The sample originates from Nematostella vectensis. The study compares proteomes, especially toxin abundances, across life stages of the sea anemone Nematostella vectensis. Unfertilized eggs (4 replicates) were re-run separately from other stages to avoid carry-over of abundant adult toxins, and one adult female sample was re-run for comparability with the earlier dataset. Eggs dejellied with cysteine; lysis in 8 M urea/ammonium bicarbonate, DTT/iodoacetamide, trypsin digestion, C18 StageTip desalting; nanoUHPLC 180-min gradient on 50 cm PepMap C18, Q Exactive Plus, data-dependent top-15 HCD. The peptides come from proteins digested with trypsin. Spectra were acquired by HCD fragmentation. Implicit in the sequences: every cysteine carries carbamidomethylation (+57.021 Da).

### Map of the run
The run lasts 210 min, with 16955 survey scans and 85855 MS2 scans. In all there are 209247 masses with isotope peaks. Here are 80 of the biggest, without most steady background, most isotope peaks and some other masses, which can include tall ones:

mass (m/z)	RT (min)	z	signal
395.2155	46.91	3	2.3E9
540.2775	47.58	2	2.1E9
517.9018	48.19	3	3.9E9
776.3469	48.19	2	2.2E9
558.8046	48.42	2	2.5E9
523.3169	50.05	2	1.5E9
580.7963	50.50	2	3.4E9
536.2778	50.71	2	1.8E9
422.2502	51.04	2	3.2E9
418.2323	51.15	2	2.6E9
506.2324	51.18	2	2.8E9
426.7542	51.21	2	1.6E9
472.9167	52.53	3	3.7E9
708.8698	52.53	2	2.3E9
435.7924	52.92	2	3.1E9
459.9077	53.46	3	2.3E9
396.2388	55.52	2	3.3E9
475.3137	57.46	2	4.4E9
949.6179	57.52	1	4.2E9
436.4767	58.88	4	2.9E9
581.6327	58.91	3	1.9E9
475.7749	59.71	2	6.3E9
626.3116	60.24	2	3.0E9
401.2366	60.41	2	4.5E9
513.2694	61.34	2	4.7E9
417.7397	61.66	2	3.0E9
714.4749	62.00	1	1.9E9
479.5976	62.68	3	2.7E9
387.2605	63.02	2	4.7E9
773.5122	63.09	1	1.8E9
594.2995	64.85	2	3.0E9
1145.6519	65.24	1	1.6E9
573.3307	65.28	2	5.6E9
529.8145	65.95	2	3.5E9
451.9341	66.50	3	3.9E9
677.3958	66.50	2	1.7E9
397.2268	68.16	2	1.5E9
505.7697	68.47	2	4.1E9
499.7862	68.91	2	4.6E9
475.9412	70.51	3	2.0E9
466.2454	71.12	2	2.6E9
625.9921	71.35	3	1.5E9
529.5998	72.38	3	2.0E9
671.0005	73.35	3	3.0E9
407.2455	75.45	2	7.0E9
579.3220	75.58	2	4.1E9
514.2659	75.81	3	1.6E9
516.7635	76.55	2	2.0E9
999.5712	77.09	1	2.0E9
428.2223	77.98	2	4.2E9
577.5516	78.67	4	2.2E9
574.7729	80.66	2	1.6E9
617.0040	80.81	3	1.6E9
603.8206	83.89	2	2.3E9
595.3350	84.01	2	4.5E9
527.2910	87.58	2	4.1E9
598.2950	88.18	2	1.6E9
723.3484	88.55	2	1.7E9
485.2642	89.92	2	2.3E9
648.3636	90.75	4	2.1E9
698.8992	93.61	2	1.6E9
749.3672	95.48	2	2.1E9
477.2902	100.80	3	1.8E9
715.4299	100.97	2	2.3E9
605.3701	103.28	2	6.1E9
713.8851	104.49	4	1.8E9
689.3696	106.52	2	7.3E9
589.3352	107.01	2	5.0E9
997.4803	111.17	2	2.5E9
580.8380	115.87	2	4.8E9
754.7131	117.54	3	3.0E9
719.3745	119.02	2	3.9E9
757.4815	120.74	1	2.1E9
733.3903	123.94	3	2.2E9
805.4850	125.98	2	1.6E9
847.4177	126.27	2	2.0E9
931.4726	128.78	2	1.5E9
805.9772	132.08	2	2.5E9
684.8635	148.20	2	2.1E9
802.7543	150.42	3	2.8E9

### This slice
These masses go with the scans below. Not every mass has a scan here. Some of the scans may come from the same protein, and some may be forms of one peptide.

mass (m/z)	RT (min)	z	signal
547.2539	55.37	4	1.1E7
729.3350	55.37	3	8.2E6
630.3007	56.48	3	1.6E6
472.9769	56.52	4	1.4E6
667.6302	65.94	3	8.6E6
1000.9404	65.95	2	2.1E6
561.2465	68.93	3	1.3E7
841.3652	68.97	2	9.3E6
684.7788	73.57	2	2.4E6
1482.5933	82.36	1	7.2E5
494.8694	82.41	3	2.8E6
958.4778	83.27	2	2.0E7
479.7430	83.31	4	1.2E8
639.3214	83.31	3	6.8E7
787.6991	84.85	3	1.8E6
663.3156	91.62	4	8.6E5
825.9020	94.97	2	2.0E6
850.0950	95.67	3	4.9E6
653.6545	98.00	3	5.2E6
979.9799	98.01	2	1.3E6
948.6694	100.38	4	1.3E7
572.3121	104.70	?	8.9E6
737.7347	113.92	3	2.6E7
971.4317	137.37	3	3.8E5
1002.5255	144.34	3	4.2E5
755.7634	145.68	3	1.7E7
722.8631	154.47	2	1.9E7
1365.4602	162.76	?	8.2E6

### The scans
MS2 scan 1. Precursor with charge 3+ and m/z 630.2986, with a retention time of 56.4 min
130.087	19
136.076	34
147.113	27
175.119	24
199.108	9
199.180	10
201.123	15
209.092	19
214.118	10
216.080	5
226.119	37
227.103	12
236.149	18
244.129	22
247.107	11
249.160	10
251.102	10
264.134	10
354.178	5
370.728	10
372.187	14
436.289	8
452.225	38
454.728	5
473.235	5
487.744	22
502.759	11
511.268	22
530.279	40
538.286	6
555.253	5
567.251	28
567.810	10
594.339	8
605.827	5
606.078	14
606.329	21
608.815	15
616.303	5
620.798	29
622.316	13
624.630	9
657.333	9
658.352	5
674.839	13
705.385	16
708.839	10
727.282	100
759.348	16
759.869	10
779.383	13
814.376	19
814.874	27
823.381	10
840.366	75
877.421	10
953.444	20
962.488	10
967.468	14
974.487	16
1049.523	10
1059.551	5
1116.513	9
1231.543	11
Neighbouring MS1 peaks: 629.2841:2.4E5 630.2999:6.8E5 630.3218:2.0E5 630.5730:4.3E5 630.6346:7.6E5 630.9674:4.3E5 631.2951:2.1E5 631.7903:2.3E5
Peak assignments:
y1 +R	175.12
y3 +YN	452.23
y4 +D	567.25
y5 +C	727.28
y6 +L	840.37
y7 +L	953.44
y8 +Y	1116.51
y9 +D	1231.54
y11^2+ +GK	708.84
y12^2+ +T	759.35
y13^2+ +Q	823.38
b2 +DK	244.13
b3 +Q	372.19
b4 +T	473.24
b6 +GK	658.35
b9 +DYL	1049.52
y13-H2O^2+	814.38
y13-NH3^2+	814.87
b2-H2O	226.12
b2-NH3	227.10
b3-H2O	354.18
precursor-NH3^3+	624.63
imm(Y)	136.08
Best hit: DKQTGKDYLLCDYNR, 0.99
Source protein: F-actin-capping protein subunit beta (capZ beta, I2G9C9)

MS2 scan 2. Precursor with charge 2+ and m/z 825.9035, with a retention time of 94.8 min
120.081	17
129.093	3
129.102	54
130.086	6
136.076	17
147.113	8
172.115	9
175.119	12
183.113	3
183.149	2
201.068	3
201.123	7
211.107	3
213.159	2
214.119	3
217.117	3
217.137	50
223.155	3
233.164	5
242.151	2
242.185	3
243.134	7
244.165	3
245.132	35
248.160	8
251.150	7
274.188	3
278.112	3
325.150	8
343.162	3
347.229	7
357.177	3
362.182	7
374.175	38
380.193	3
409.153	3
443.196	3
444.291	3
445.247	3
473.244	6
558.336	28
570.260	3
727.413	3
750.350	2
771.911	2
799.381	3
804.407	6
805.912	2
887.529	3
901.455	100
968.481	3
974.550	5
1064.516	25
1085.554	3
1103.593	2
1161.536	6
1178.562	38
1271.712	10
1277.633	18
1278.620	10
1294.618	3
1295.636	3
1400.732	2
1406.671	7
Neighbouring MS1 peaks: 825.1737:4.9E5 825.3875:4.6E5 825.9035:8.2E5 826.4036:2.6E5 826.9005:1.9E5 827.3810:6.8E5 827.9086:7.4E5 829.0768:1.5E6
Peak assignments:
y1 +R	175.12
y2 +V	274.19
y4 +GI	444.29
y5 +N	558.34
y7 +MD	804.41
y8 +P	901.46
y9 +Y	1064.52
y10 +N	1178.56
y11 +V	1277.63
y12 +E	1406.67
b2 +ML	245.13
b3 +E	374.18
b4 +V	473.24
b6 +NY	750.35
y10-NH3	1161.54
b5-NH3	570.26
a2	217.14
a4	445.25
int. IV	213.16
int. VN	214.12
int. LE	243.13
int. NY	278.11
int. EVN-H2O	325.15
int. EVN	343.16
imm(Y)	136.08
Best hit: MLEVNYPMDNGIVR, 0.99
Source protein: Uncharacterized protein (NEMVEDRAFT_v1g186733, A7S7W1)

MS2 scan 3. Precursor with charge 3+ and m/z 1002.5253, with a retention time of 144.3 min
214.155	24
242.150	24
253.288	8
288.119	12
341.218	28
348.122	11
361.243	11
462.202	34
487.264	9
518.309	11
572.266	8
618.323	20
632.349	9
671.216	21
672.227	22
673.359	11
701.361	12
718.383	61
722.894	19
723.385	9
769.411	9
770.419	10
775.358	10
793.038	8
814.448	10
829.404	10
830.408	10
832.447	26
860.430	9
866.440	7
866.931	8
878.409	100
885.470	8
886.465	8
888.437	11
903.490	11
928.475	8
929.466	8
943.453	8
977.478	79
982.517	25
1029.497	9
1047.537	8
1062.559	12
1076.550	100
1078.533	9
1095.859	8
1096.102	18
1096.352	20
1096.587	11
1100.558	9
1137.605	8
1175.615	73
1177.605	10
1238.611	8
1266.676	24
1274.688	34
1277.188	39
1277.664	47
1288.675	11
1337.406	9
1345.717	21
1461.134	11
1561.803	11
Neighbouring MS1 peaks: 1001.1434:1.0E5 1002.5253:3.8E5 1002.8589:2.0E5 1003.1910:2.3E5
Peak assignments:
y3 +TIK	361.24
y6 +PME	718.38
y7 +C	878.41
y8 +V	977.48
y9 +V	1076.55
y10 +V	1175.62
y11 +V	1274.69
y12^2+ +A	673.36
y14 +SE	1561.80
b5	618.32
b7 +TL	832.45
b8 +A	903.49
b10 +SG	1047.54
b13 +LGA	1288.68
b14 +G	1345.72
b6-H2O	701.36
b7-H2O	814.45
b8-H2O	885.47
b8-NH3	886.47
int. LGA	242.15
int. SEA	288.12
Best hit: LTQFQTLASGLGAGVSEAVVVVCPMETIK, 0.98
Source protein: Citrate transport protein (NEMVEDRAFT_v1g237474, A7SSE4)

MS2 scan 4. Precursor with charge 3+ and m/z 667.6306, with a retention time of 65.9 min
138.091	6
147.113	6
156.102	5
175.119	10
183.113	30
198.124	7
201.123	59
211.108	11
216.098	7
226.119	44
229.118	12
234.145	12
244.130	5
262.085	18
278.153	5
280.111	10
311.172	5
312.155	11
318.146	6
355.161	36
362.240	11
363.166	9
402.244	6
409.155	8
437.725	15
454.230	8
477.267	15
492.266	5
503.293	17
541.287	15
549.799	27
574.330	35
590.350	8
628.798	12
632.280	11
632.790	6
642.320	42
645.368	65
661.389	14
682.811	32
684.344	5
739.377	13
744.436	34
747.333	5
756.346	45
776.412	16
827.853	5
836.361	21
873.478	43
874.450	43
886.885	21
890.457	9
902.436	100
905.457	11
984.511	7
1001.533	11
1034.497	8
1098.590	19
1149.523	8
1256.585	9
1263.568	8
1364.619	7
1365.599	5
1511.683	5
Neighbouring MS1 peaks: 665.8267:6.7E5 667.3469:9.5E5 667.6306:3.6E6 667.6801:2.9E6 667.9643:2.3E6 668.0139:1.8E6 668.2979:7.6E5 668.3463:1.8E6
Peak assignments:
y1 +K	147.11
y2 +S	234.15
y3 +K	362.24
y4 +D	477.27
y5 +I	590.35
y6 +A	661.39
y7 +D	776.41
y8 +E	905.46
y9 +E	1034.50
y10 +D	1149.52
y11 +N	1263.57
y12 +T	1364.62
y12^2+	682.81
y13 +F	1511.68
y13^2+	756.35
y14^2+ +C	836.36
y15^2+ +T	886.89
b2 +EV	229.12
y14-NH3^2+	827.85
b2-H2O	211.11
b3-H2O	312.16
a2	201.12
int. FTN	363.17
int. TCF	409.16
Best hit: EVTCFTNDEEDAIDKSK, 0.99
Source protein: DJ-1/PfpI domain-containing protein (NEMVEDRAFT_v1g231045, A7SWG9)

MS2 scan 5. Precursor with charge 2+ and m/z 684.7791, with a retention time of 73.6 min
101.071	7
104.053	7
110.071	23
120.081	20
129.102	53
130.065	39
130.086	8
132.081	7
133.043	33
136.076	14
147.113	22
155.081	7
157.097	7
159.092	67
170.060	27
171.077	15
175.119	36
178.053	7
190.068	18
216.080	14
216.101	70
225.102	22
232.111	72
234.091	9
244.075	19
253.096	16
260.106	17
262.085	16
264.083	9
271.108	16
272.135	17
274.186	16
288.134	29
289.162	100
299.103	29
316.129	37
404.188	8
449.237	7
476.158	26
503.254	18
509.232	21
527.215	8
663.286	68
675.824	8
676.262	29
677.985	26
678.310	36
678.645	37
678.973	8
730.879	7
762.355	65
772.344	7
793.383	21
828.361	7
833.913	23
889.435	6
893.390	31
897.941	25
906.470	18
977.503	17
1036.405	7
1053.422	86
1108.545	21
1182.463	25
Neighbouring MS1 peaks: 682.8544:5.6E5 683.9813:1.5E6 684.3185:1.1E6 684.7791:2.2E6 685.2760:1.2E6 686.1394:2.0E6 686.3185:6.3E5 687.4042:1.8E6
Peak assignments:
y1 +R	175.12
y2 +N	289.16
y3 +D	404.19
y4 +V	503.25
y5 +C	663.29
y6 +V	762.36
y7 +M	893.39
y8 +C	1053.42
y8^2+	527.22
y9 +E	1182.46
b2 +WE	316.13
b3 +C	476.16
y2-NH3	272.14
y8-NH3	1036.41
a2	288.13
precursor-NH3^2+	676.26
int. VC-CO	232.11
int. VC	260.11
imm(M)	104.05
imm(C(cam))	133.04
imm(W)	159.09
Best hit: WECMVCVDNR, 0.99
Source protein: DJ-1/PfpI domain-containing protein (NEMVEDRAFT_v1g231045, A7SWG9)

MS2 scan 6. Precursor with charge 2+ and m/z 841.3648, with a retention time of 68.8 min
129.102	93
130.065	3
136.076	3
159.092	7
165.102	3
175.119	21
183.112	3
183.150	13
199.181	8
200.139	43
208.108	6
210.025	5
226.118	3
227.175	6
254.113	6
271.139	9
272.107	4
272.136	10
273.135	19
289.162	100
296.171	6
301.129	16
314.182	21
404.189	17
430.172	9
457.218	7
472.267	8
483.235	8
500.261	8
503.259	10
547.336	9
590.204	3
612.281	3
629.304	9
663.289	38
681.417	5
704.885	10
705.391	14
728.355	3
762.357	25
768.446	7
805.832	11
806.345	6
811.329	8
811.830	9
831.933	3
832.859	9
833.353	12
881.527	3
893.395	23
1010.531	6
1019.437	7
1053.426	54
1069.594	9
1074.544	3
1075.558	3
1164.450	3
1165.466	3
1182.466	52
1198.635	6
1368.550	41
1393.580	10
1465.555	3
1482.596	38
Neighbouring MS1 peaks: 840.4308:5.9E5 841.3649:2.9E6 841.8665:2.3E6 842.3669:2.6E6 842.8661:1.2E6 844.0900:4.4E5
Relative to scan 5, this peptide measures about 313.17 Da heavier. The peaks in common include that scan's y2, y3, y4, y5, y6, y7, y8 and y9. Shifted by that mass: that scan's b2 to 629.30 (b5 here).
Peak assignments:
y1 +R	175.12
y2 +N	289.16
y3 +D	404.19
y4 +V	503.26
y5 +C	663.29
y6 +V	762.36
y7 +M	893.40
y8 +C	1053.43
y9 +E	1182.47
y10 +W	1368.55
y11 +N	1482.60
b2 +AK	200.14
b3 +N	314.18
b4 +W	500.26
b5 +E	629.30
b8 +CMV	1019.44
b11 +CVD	1393.58
y2-NH3	272.14
y9-H2O	1164.45
y11-NH3	1465.56
b2-NH3	183.11
b3-H2O	296.17
b4-NH3	483.24
b5-NH3	612.28
a4	472.27
precursor-NH3^2+	832.86
int. NW-CO	273.14
int. NW	301.13
int. NWE	430.17
int. NWEC	590.20
imm(W)	159.09
Best hit: AKNWECMVCVDNR, 0.99
Source protein: DJ-1/PfpI domain-containing protein (NEMVEDRAFT_v1g231045, A7SWG9)

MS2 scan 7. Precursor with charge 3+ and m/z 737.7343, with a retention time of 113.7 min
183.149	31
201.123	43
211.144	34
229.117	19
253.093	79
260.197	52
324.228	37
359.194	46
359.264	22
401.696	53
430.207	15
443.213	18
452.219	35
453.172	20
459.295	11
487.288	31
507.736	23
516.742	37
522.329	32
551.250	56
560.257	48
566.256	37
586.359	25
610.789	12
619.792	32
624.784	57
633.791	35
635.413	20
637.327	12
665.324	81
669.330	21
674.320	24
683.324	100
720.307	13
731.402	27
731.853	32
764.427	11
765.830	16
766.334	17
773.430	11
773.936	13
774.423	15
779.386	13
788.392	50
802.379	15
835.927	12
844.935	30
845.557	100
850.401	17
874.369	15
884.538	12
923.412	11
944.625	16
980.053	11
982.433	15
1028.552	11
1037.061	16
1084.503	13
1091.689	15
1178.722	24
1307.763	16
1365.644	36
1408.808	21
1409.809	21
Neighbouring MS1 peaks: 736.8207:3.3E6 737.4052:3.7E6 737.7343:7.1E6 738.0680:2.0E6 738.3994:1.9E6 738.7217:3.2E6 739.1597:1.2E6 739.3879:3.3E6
Peak assignments: -
Best hit: not identified

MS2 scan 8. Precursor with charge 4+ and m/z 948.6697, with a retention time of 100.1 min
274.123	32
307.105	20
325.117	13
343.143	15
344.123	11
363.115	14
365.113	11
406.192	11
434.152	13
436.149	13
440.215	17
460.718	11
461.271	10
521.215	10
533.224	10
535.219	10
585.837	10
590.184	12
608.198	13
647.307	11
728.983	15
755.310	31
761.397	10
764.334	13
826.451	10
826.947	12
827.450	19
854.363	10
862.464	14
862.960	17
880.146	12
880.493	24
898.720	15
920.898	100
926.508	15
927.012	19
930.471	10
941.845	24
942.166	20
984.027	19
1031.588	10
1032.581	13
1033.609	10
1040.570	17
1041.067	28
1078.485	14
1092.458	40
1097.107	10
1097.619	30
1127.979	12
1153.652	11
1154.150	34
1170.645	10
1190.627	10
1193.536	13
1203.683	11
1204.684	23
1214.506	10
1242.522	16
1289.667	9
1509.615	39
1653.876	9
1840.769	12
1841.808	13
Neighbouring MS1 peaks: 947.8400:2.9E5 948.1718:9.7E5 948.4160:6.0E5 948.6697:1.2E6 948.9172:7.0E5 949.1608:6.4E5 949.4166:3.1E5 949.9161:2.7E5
Peak assignments:
y3 +ACR	406.19
y4 +D	521.22
y6 +KD	764.33
y15	1840.77
y15^2+	920.90
y18^2+ +PMD	1092.46
y19^2+ +A	1127.98
y22^2+ +GGD	1242.52
y24^3+ +PL	898.72
b11	1193.54
b10-H2O	1078.49
int. PLGGD	440.22
Best hit: QNGYQVTFASPLGGDAPMDPGSYQDWKDKDDACR picked at isotope +2, 0.75; alternatively QN[Deamidated]GYQVTFASPLGGDAPMDPGSYQDWKDKDDACR picked at isotope +1, 0.10
Source protein: DJ-1/PfpI domain-containing protein (NEMVEDRAFT_v1g231045, A7SWG9)

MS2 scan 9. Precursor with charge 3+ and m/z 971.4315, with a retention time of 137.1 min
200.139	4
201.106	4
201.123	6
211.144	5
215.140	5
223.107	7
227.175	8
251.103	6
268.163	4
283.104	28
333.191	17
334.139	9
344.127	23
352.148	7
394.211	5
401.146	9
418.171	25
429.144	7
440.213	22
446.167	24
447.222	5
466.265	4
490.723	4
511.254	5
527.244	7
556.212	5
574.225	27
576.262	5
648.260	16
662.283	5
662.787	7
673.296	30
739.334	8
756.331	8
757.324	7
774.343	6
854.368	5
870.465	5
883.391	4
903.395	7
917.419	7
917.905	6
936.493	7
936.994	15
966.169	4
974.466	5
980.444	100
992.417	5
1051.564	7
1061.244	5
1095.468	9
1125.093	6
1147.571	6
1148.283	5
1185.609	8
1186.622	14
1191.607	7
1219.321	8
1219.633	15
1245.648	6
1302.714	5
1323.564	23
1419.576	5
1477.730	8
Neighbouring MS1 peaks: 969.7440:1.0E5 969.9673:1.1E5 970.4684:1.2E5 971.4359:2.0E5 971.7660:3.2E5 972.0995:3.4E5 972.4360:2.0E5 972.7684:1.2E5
Peak assignments:
y2 +WK	333.19
y5 +YQD	739.33
y7 +GS	883.39
y8 +P	980.44
y8^2+	490.72
y9 +D	1095.47
y11 +PM	1323.56
y11^2+	662.28
y17^2+	917.42
b3 +[Gln->pyro-Glu]-QNG	283.10
b4 +Y	446.17
b5 +Q	574.23
b6 +V	673.30
b7 +T	774.34
b4-NH3	429.14
b5-H2O	556.21
b7-H2O	756.33
b7-NH3	757.32
b8-H2O	903.40
a4	418.17
int. VT	201.12
int. PL	211.14
int. SY-CO	223.11
int. SY	251.10
int. PLG	268.16
int. PMD	344.13
int. MDPG	401.15
int. PLGGD	440.21
int. PLGGDA	511.25
int. PGSYQD	648.26
y11^2+ M+1	662.79
Best hit: [Gln->pyro-Glu]-QNGYQVTFASPLGGDAPMDPGSYQDWK, 0.90
Source protein: DJ-1/PfpI domain-containing protein (NEMVEDRAFT_v1g231045, A7SWG9)

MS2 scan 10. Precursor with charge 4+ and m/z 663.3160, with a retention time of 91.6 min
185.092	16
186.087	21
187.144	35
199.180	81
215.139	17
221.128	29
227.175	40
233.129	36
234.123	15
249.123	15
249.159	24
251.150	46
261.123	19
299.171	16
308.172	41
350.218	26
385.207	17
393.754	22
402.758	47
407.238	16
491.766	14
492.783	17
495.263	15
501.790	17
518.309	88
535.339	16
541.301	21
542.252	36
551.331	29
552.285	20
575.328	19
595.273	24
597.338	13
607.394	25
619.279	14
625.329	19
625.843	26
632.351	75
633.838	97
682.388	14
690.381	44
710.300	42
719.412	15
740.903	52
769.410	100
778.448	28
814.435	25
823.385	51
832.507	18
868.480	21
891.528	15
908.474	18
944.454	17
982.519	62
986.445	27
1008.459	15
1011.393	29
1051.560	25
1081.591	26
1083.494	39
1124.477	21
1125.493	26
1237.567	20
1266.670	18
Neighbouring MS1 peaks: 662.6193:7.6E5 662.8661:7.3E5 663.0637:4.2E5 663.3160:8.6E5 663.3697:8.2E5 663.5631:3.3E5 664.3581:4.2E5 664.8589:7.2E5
Peak assignments:
y5	552.29
b6	575.33
b10	1008.46
Best hit: AAHPVVASCDLDGMVCLWNPHNGK picked at isotope +2, 0.45
Source protein: F-box domain-containing protein (NEMVEDRAFT_v1g200069, A7RPB7), if the peptide is right

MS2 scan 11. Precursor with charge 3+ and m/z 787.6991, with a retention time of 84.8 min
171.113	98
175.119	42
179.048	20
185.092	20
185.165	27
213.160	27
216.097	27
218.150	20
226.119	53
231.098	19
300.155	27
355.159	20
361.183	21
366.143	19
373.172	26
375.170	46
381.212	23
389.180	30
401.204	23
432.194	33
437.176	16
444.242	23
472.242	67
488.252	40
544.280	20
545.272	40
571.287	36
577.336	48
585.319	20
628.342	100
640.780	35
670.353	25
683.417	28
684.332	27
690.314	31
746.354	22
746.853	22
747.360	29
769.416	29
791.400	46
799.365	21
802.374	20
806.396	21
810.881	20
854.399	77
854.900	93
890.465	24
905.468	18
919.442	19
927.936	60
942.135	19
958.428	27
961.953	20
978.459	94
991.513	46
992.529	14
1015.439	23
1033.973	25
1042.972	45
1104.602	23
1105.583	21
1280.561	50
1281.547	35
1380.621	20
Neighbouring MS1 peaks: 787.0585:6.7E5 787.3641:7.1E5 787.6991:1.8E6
Peak assignments: -
Best hit: unknown

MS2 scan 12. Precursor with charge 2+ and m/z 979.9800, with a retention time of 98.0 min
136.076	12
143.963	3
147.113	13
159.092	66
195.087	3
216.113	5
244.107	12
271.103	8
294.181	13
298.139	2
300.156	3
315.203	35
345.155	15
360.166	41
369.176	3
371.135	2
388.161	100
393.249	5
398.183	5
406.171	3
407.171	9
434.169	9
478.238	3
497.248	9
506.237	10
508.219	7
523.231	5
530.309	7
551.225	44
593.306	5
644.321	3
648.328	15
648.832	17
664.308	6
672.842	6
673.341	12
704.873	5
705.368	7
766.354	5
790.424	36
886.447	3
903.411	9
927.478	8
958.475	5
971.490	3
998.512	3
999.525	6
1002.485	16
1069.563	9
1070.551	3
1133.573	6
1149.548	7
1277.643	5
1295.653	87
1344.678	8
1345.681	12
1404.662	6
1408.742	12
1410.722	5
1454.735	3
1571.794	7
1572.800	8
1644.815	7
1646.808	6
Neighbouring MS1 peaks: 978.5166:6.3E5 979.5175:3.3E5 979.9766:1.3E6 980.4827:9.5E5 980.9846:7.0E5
Peak assignments:
y1 +K	147.11
y2 +F	294.18
y3 +V	393.25
y4 +H	530.31
y6 +PY	790.42
y7 +H	927.48
y8 +A	998.51
y9 +A	1069.56
y11 +PE	1295.65
y11^2+	648.33
y12 +L	1408.74
y12^2+	704.87
y13 +Y	1571.79
b3 +[Carbamyl]-TGW	388.16
b4 +Y	551.23
b5 +L	664.31
y11-H2O	1277.64
a3	360.17
a4	523.23
int. GW-CO	216.11
int. GW	244.11
int. PEA	298.14
int. PEAA	369.18
int. HPY	398.18
int. GWY	407.17
int. PYHV	497.25
int. PEAAH	506.24
int. PYHVF	644.32
imm(Y)	136.08
imm(W)	159.09
y11^2+ M+1	648.83
y12^2+ M+1	705.37
y13 M+1	1572.80
Best hit: [Carbamyl]-TGWYLPEAAHPYHVFK, 0.90
Source protein: DJ-1/PfpI domain-containing protein (NEMVEDRAFT_v1g231045, A7SWG9)

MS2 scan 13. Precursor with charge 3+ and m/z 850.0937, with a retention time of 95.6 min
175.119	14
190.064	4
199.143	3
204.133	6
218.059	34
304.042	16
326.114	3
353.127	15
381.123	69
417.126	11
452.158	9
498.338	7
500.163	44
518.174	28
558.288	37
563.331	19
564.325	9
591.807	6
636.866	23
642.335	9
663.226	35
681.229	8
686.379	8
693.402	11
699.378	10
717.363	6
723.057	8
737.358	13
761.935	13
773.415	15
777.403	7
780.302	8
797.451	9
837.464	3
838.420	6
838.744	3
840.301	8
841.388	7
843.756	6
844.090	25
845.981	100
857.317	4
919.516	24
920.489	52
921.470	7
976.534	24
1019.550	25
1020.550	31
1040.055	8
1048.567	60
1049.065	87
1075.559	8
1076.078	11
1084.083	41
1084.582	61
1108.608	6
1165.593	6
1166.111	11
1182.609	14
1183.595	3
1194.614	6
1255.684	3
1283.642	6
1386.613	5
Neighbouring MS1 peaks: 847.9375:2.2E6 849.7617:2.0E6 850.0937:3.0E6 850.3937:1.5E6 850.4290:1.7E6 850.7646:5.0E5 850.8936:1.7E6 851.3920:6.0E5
Peak assignments:
y1 +R	175.12
y4 +PII	498.34
y10^2+	563.33
y11^2+ +F	636.87
y12^2+ +I	693.40
y13^2+ +H	761.94
y14^2+ +A	797.45
y15^2+ +P	845.98
y16^2+ +F	919.52
y17^2+ +N	976.53
y19^2+ +GS	1048.57
y20^2+ +A	1084.08
y20^3+	723.06
b2 +CG	218.06
b3 +Y	381.12
b4 +A	452.16
b8	857.32
y11-NH3	1255.68
y15-NH3^2+	837.46
y19-NH3^2+	1040.06
y20-NH3^2+	1075.56
b8-NH3	840.30
a2	190.06
a3	353.13
precursor-H2O^3+	843.76
precursor-NH3^3+	844.09
y19^2+ M+1	1049.07
y20^2+ M+1	1084.58
Best hit: CGYAGSNFPAHIFPSMVGRPIIR picked at isotope +1, 0.70; alternatively CGYAGSN[Deamidated]FPAHIFPSMVGRPIIR, 0.10
Source protein: Uncharacterized protein (NEMVEDRAFT_v1g186733, A7S7W1)

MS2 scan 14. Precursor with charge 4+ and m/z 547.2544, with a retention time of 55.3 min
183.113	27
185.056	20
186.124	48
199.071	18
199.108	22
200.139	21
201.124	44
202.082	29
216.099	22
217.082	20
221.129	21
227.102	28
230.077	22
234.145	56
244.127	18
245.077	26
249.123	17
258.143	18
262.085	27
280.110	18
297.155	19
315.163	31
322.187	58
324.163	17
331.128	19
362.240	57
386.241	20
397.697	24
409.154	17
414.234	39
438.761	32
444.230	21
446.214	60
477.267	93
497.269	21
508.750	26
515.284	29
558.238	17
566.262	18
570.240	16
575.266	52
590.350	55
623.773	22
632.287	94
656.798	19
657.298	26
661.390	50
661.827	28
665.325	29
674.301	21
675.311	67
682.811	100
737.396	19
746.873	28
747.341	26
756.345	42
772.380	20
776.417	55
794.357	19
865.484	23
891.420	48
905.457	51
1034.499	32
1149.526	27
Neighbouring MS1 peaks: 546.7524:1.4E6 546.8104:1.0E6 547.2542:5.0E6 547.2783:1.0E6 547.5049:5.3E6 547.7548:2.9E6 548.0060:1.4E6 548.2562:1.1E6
Relative to scan 4, the neutral mass is about 185.12 Da heavier. Shared peaks include scan 4's y5, y6, y7, y8, y9, y10, y12^2+ and y13^2+. Moved by the same mass: that scan's b2 to 414.23 (b4 here).
Peak assignments:
y2 +SK	234.15
y3 +K	362.24
y4 +D	477.27
y5 +I	590.35
y6 +A	661.39
y7 +D	776.42
y8 +E	905.46
y9 +E	1034.50
y10 +D	1149.53
y10^2+	575.27
y11^2+ +N	632.29
y12^2+ +T	682.81
y13^2+ +F	756.35
b2 +GK	186.12
b3 +E	315.16
b4 +V	414.23
b5 +T	515.28
b5^2+	258.14
b6 +C	675.31
y8-H2O^2+	444.23
y9-H2O^2+	508.75
y10-H2O^2+	566.26
y11-NH3^2+	623.77
y12-NH3^2+	674.30
y13-H2O^2+	747.34
b3-H2O	297.16
b4-NH3^2+	199.11
b5-H2O	497.27
b6-H2O	657.30
a4	386.24
int. VT-H2O	183.11
int. VT	201.12
int. ND-CO	202.08
int. TN	216.10
int. DE-CO	217.08
int. FT-CO	221.13
int. ND	230.08
int. DK	244.13
int. DE	245.08
int. FT	249.12
int. TC	262.09
int. TCF	409.15
Best hit: GKEVTCFTNDEEDAIDKSK, 0.99
Source protein: DJ-1/PfpI domain-containing protein (NEMVEDRAFT_v1g231045, A7SWG9)

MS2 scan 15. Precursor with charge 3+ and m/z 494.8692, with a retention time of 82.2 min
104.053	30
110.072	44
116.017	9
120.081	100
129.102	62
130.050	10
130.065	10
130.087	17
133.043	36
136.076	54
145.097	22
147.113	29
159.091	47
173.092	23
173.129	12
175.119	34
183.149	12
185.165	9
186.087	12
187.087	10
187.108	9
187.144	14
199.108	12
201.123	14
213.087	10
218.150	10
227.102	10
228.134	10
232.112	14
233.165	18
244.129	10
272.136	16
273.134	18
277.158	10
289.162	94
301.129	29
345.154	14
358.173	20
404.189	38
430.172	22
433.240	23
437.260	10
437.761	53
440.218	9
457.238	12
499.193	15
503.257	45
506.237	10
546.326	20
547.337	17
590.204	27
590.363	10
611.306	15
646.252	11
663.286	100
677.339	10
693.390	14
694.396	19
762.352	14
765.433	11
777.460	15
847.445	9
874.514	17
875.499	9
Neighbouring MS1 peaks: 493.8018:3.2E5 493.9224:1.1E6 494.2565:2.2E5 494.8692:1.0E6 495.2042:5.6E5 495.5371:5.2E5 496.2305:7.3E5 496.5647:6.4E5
Against scan 5, this peptide measures about 114.04 Da heavier. Shared peaks include that scan's y1, y2, y3, y4, y5 and y6. Shifted by that mass: scan 5's b2 to 430.17 (b3 here), b3 to 590.20 (b4 here).
Peak assignments:
y1 +R	175.12
y2 +N	289.16
y3 +D	404.19
y4 +V	503.26
y5 +C	663.29
y6 +V	762.35
b2 +NW	301.13
b3 +E	430.17
b4 +C	590.20
y2-NH3	272.14
a2	273.13
imm(M)	104.05
imm(C(cam))	133.04
imm(W)	159.09
Best hit: NWECMVCVDNR, 0.99
Source protein: DJ-1/PfpI domain-containing protein (NEMVEDRAFT_v1g231045, A7SWG9)

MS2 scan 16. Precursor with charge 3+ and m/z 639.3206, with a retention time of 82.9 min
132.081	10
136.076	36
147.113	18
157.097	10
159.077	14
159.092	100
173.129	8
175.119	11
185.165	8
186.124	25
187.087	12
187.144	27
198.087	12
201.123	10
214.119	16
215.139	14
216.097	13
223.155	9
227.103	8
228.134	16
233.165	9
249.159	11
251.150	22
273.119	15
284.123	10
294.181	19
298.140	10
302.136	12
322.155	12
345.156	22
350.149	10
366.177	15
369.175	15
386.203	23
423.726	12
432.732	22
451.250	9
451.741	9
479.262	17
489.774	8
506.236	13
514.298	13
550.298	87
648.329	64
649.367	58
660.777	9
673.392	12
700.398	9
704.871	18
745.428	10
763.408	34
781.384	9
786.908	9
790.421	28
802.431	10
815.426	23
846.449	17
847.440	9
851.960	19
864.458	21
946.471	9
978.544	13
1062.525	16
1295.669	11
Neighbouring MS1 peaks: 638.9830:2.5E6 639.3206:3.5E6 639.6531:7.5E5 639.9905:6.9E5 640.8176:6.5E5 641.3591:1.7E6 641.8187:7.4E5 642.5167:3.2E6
Against scan 12, the neutral mass is about 43.01 Da lighter. Recurring here: that scan's y1, y2, y6, y11^2+ and y12^2+. Shifted by that mass: scan 12's b3 to 345.16.
Peak assignments:
y1 +K	147.11
y2 +F	294.18
y6	790.42
y11^2+	648.33
y12^2+ +L	704.87
b2 +TG	159.08
b3 +W	345.16
int. PEA	298.14
int. PEAA	369.18
int. PEAAH	506.24
imm(Y)	136.08
imm(W)	159.09
Best hit: TGWYLPEAAHPYHVFK, 0.90
Source protein: DJ-1/PfpI domain-containing protein (NEMVEDRAFT_v1g231045, A7SWG9)

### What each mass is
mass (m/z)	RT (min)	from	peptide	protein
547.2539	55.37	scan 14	GKEVTCFTNDEEDAIDKSK	DJ-1/PfpI domain-containing protein (A7SWG9)
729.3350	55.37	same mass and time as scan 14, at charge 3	GKEVTCFTNDEEDAIDKSK	DJ-1/PfpI domain-containing protein (A7SWG9)
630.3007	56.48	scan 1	DKQTGKDYLLCDYNR	capZ beta
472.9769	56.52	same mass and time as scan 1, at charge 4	DKQTGKDYLLCDYNR	capZ beta
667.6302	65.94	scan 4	EVTCFTNDEEDAIDKSK	DJ-1/PfpI domain-containing protein (A7SWG9)
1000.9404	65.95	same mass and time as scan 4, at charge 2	EVTCFTNDEEDAIDKSK	DJ-1/PfpI domain-containing protein (A7SWG9)
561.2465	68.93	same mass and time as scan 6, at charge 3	AKNWECMVCVDNR	DJ-1/PfpI domain-containing protein (A7SWG9)
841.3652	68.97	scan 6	AKNWECMVCVDNR	DJ-1/PfpI domain-containing protein (A7SWG9)
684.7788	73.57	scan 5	WECMVCVDNR	DJ-1/PfpI domain-containing protein (A7SWG9)
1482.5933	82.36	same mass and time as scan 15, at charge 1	NWECMVCVDNR	DJ-1/PfpI domain-containing protein (A7SWG9)
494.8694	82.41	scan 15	NWECMVCVDNR	DJ-1/PfpI domain-containing protein (A7SWG9)
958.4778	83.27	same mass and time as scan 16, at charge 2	TGWYLPEAAHPYHVFK	DJ-1/PfpI domain-containing protein (A7SWG9)
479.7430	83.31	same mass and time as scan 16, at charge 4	TGWYLPEAAHPYHVFK	DJ-1/PfpI domain-containing protein (A7SWG9)
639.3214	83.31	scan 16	TGWYLPEAAHPYHVFK	DJ-1/PfpI domain-containing protein (A7SWG9)
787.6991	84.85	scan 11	no label	-
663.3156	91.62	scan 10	AAHPVVASCDLDGMVCLWNPHNGK picked at isotope +2 (only a guess)	F-box domain-containing protein (A7RPB7), if the peptide is right
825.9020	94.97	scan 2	MLEVNYPMDNGIVR	Uncharacterized protein (A7S7W1)
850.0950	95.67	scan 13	CGYAGSNFPAHIFPSMVGRPIIR picked at isotope +1 (uncertain)	Uncharacterized protein (A7S7W1)
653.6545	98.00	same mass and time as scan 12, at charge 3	[Carbamyl]-TGWYLPEAAHPYHVFK	DJ-1/PfpI domain-containing protein (A7SWG9)
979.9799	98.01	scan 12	[Carbamyl]-TGWYLPEAAHPYHVFK	DJ-1/PfpI domain-containing protein (A7SWG9)
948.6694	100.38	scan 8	QNGYQVTFASPLGGDAPMDPGSYQDWKDKDDACR picked at isotope +2 (uncertain)	DJ-1/PfpI domain-containing protein (A7SWG9)
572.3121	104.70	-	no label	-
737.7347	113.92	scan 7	no label	-
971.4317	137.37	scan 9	[Gln->pyro-Glu]-QNGYQVTFASPLGGDAPMDPGSYQDWK	DJ-1/PfpI domain-containing protein (A7SWG9)
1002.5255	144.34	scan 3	LTQFQTLASGLGAGVSEAVVVVCPMETIK	Citrate transport protein (A7SSE4)
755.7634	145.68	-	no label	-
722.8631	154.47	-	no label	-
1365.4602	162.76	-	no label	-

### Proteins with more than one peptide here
- Scans 2 and 13: 2 peptides of Uncharacterized protein (NEMVEDRAFT_v1g186733, A7S7W1). These scans cover residues 20-42 and 67-80 of its 394 residues.
- Scans 4, 5, 6, 8, 9, 12, 14, 15 and 16: 8 peptides of DJ-1/PfpI domain-containing protein (NEMVEDRAFT_v1g231045, A7SWG9). These scans cover residues 21-70, 147-165 and 185-197 of its 222 residues.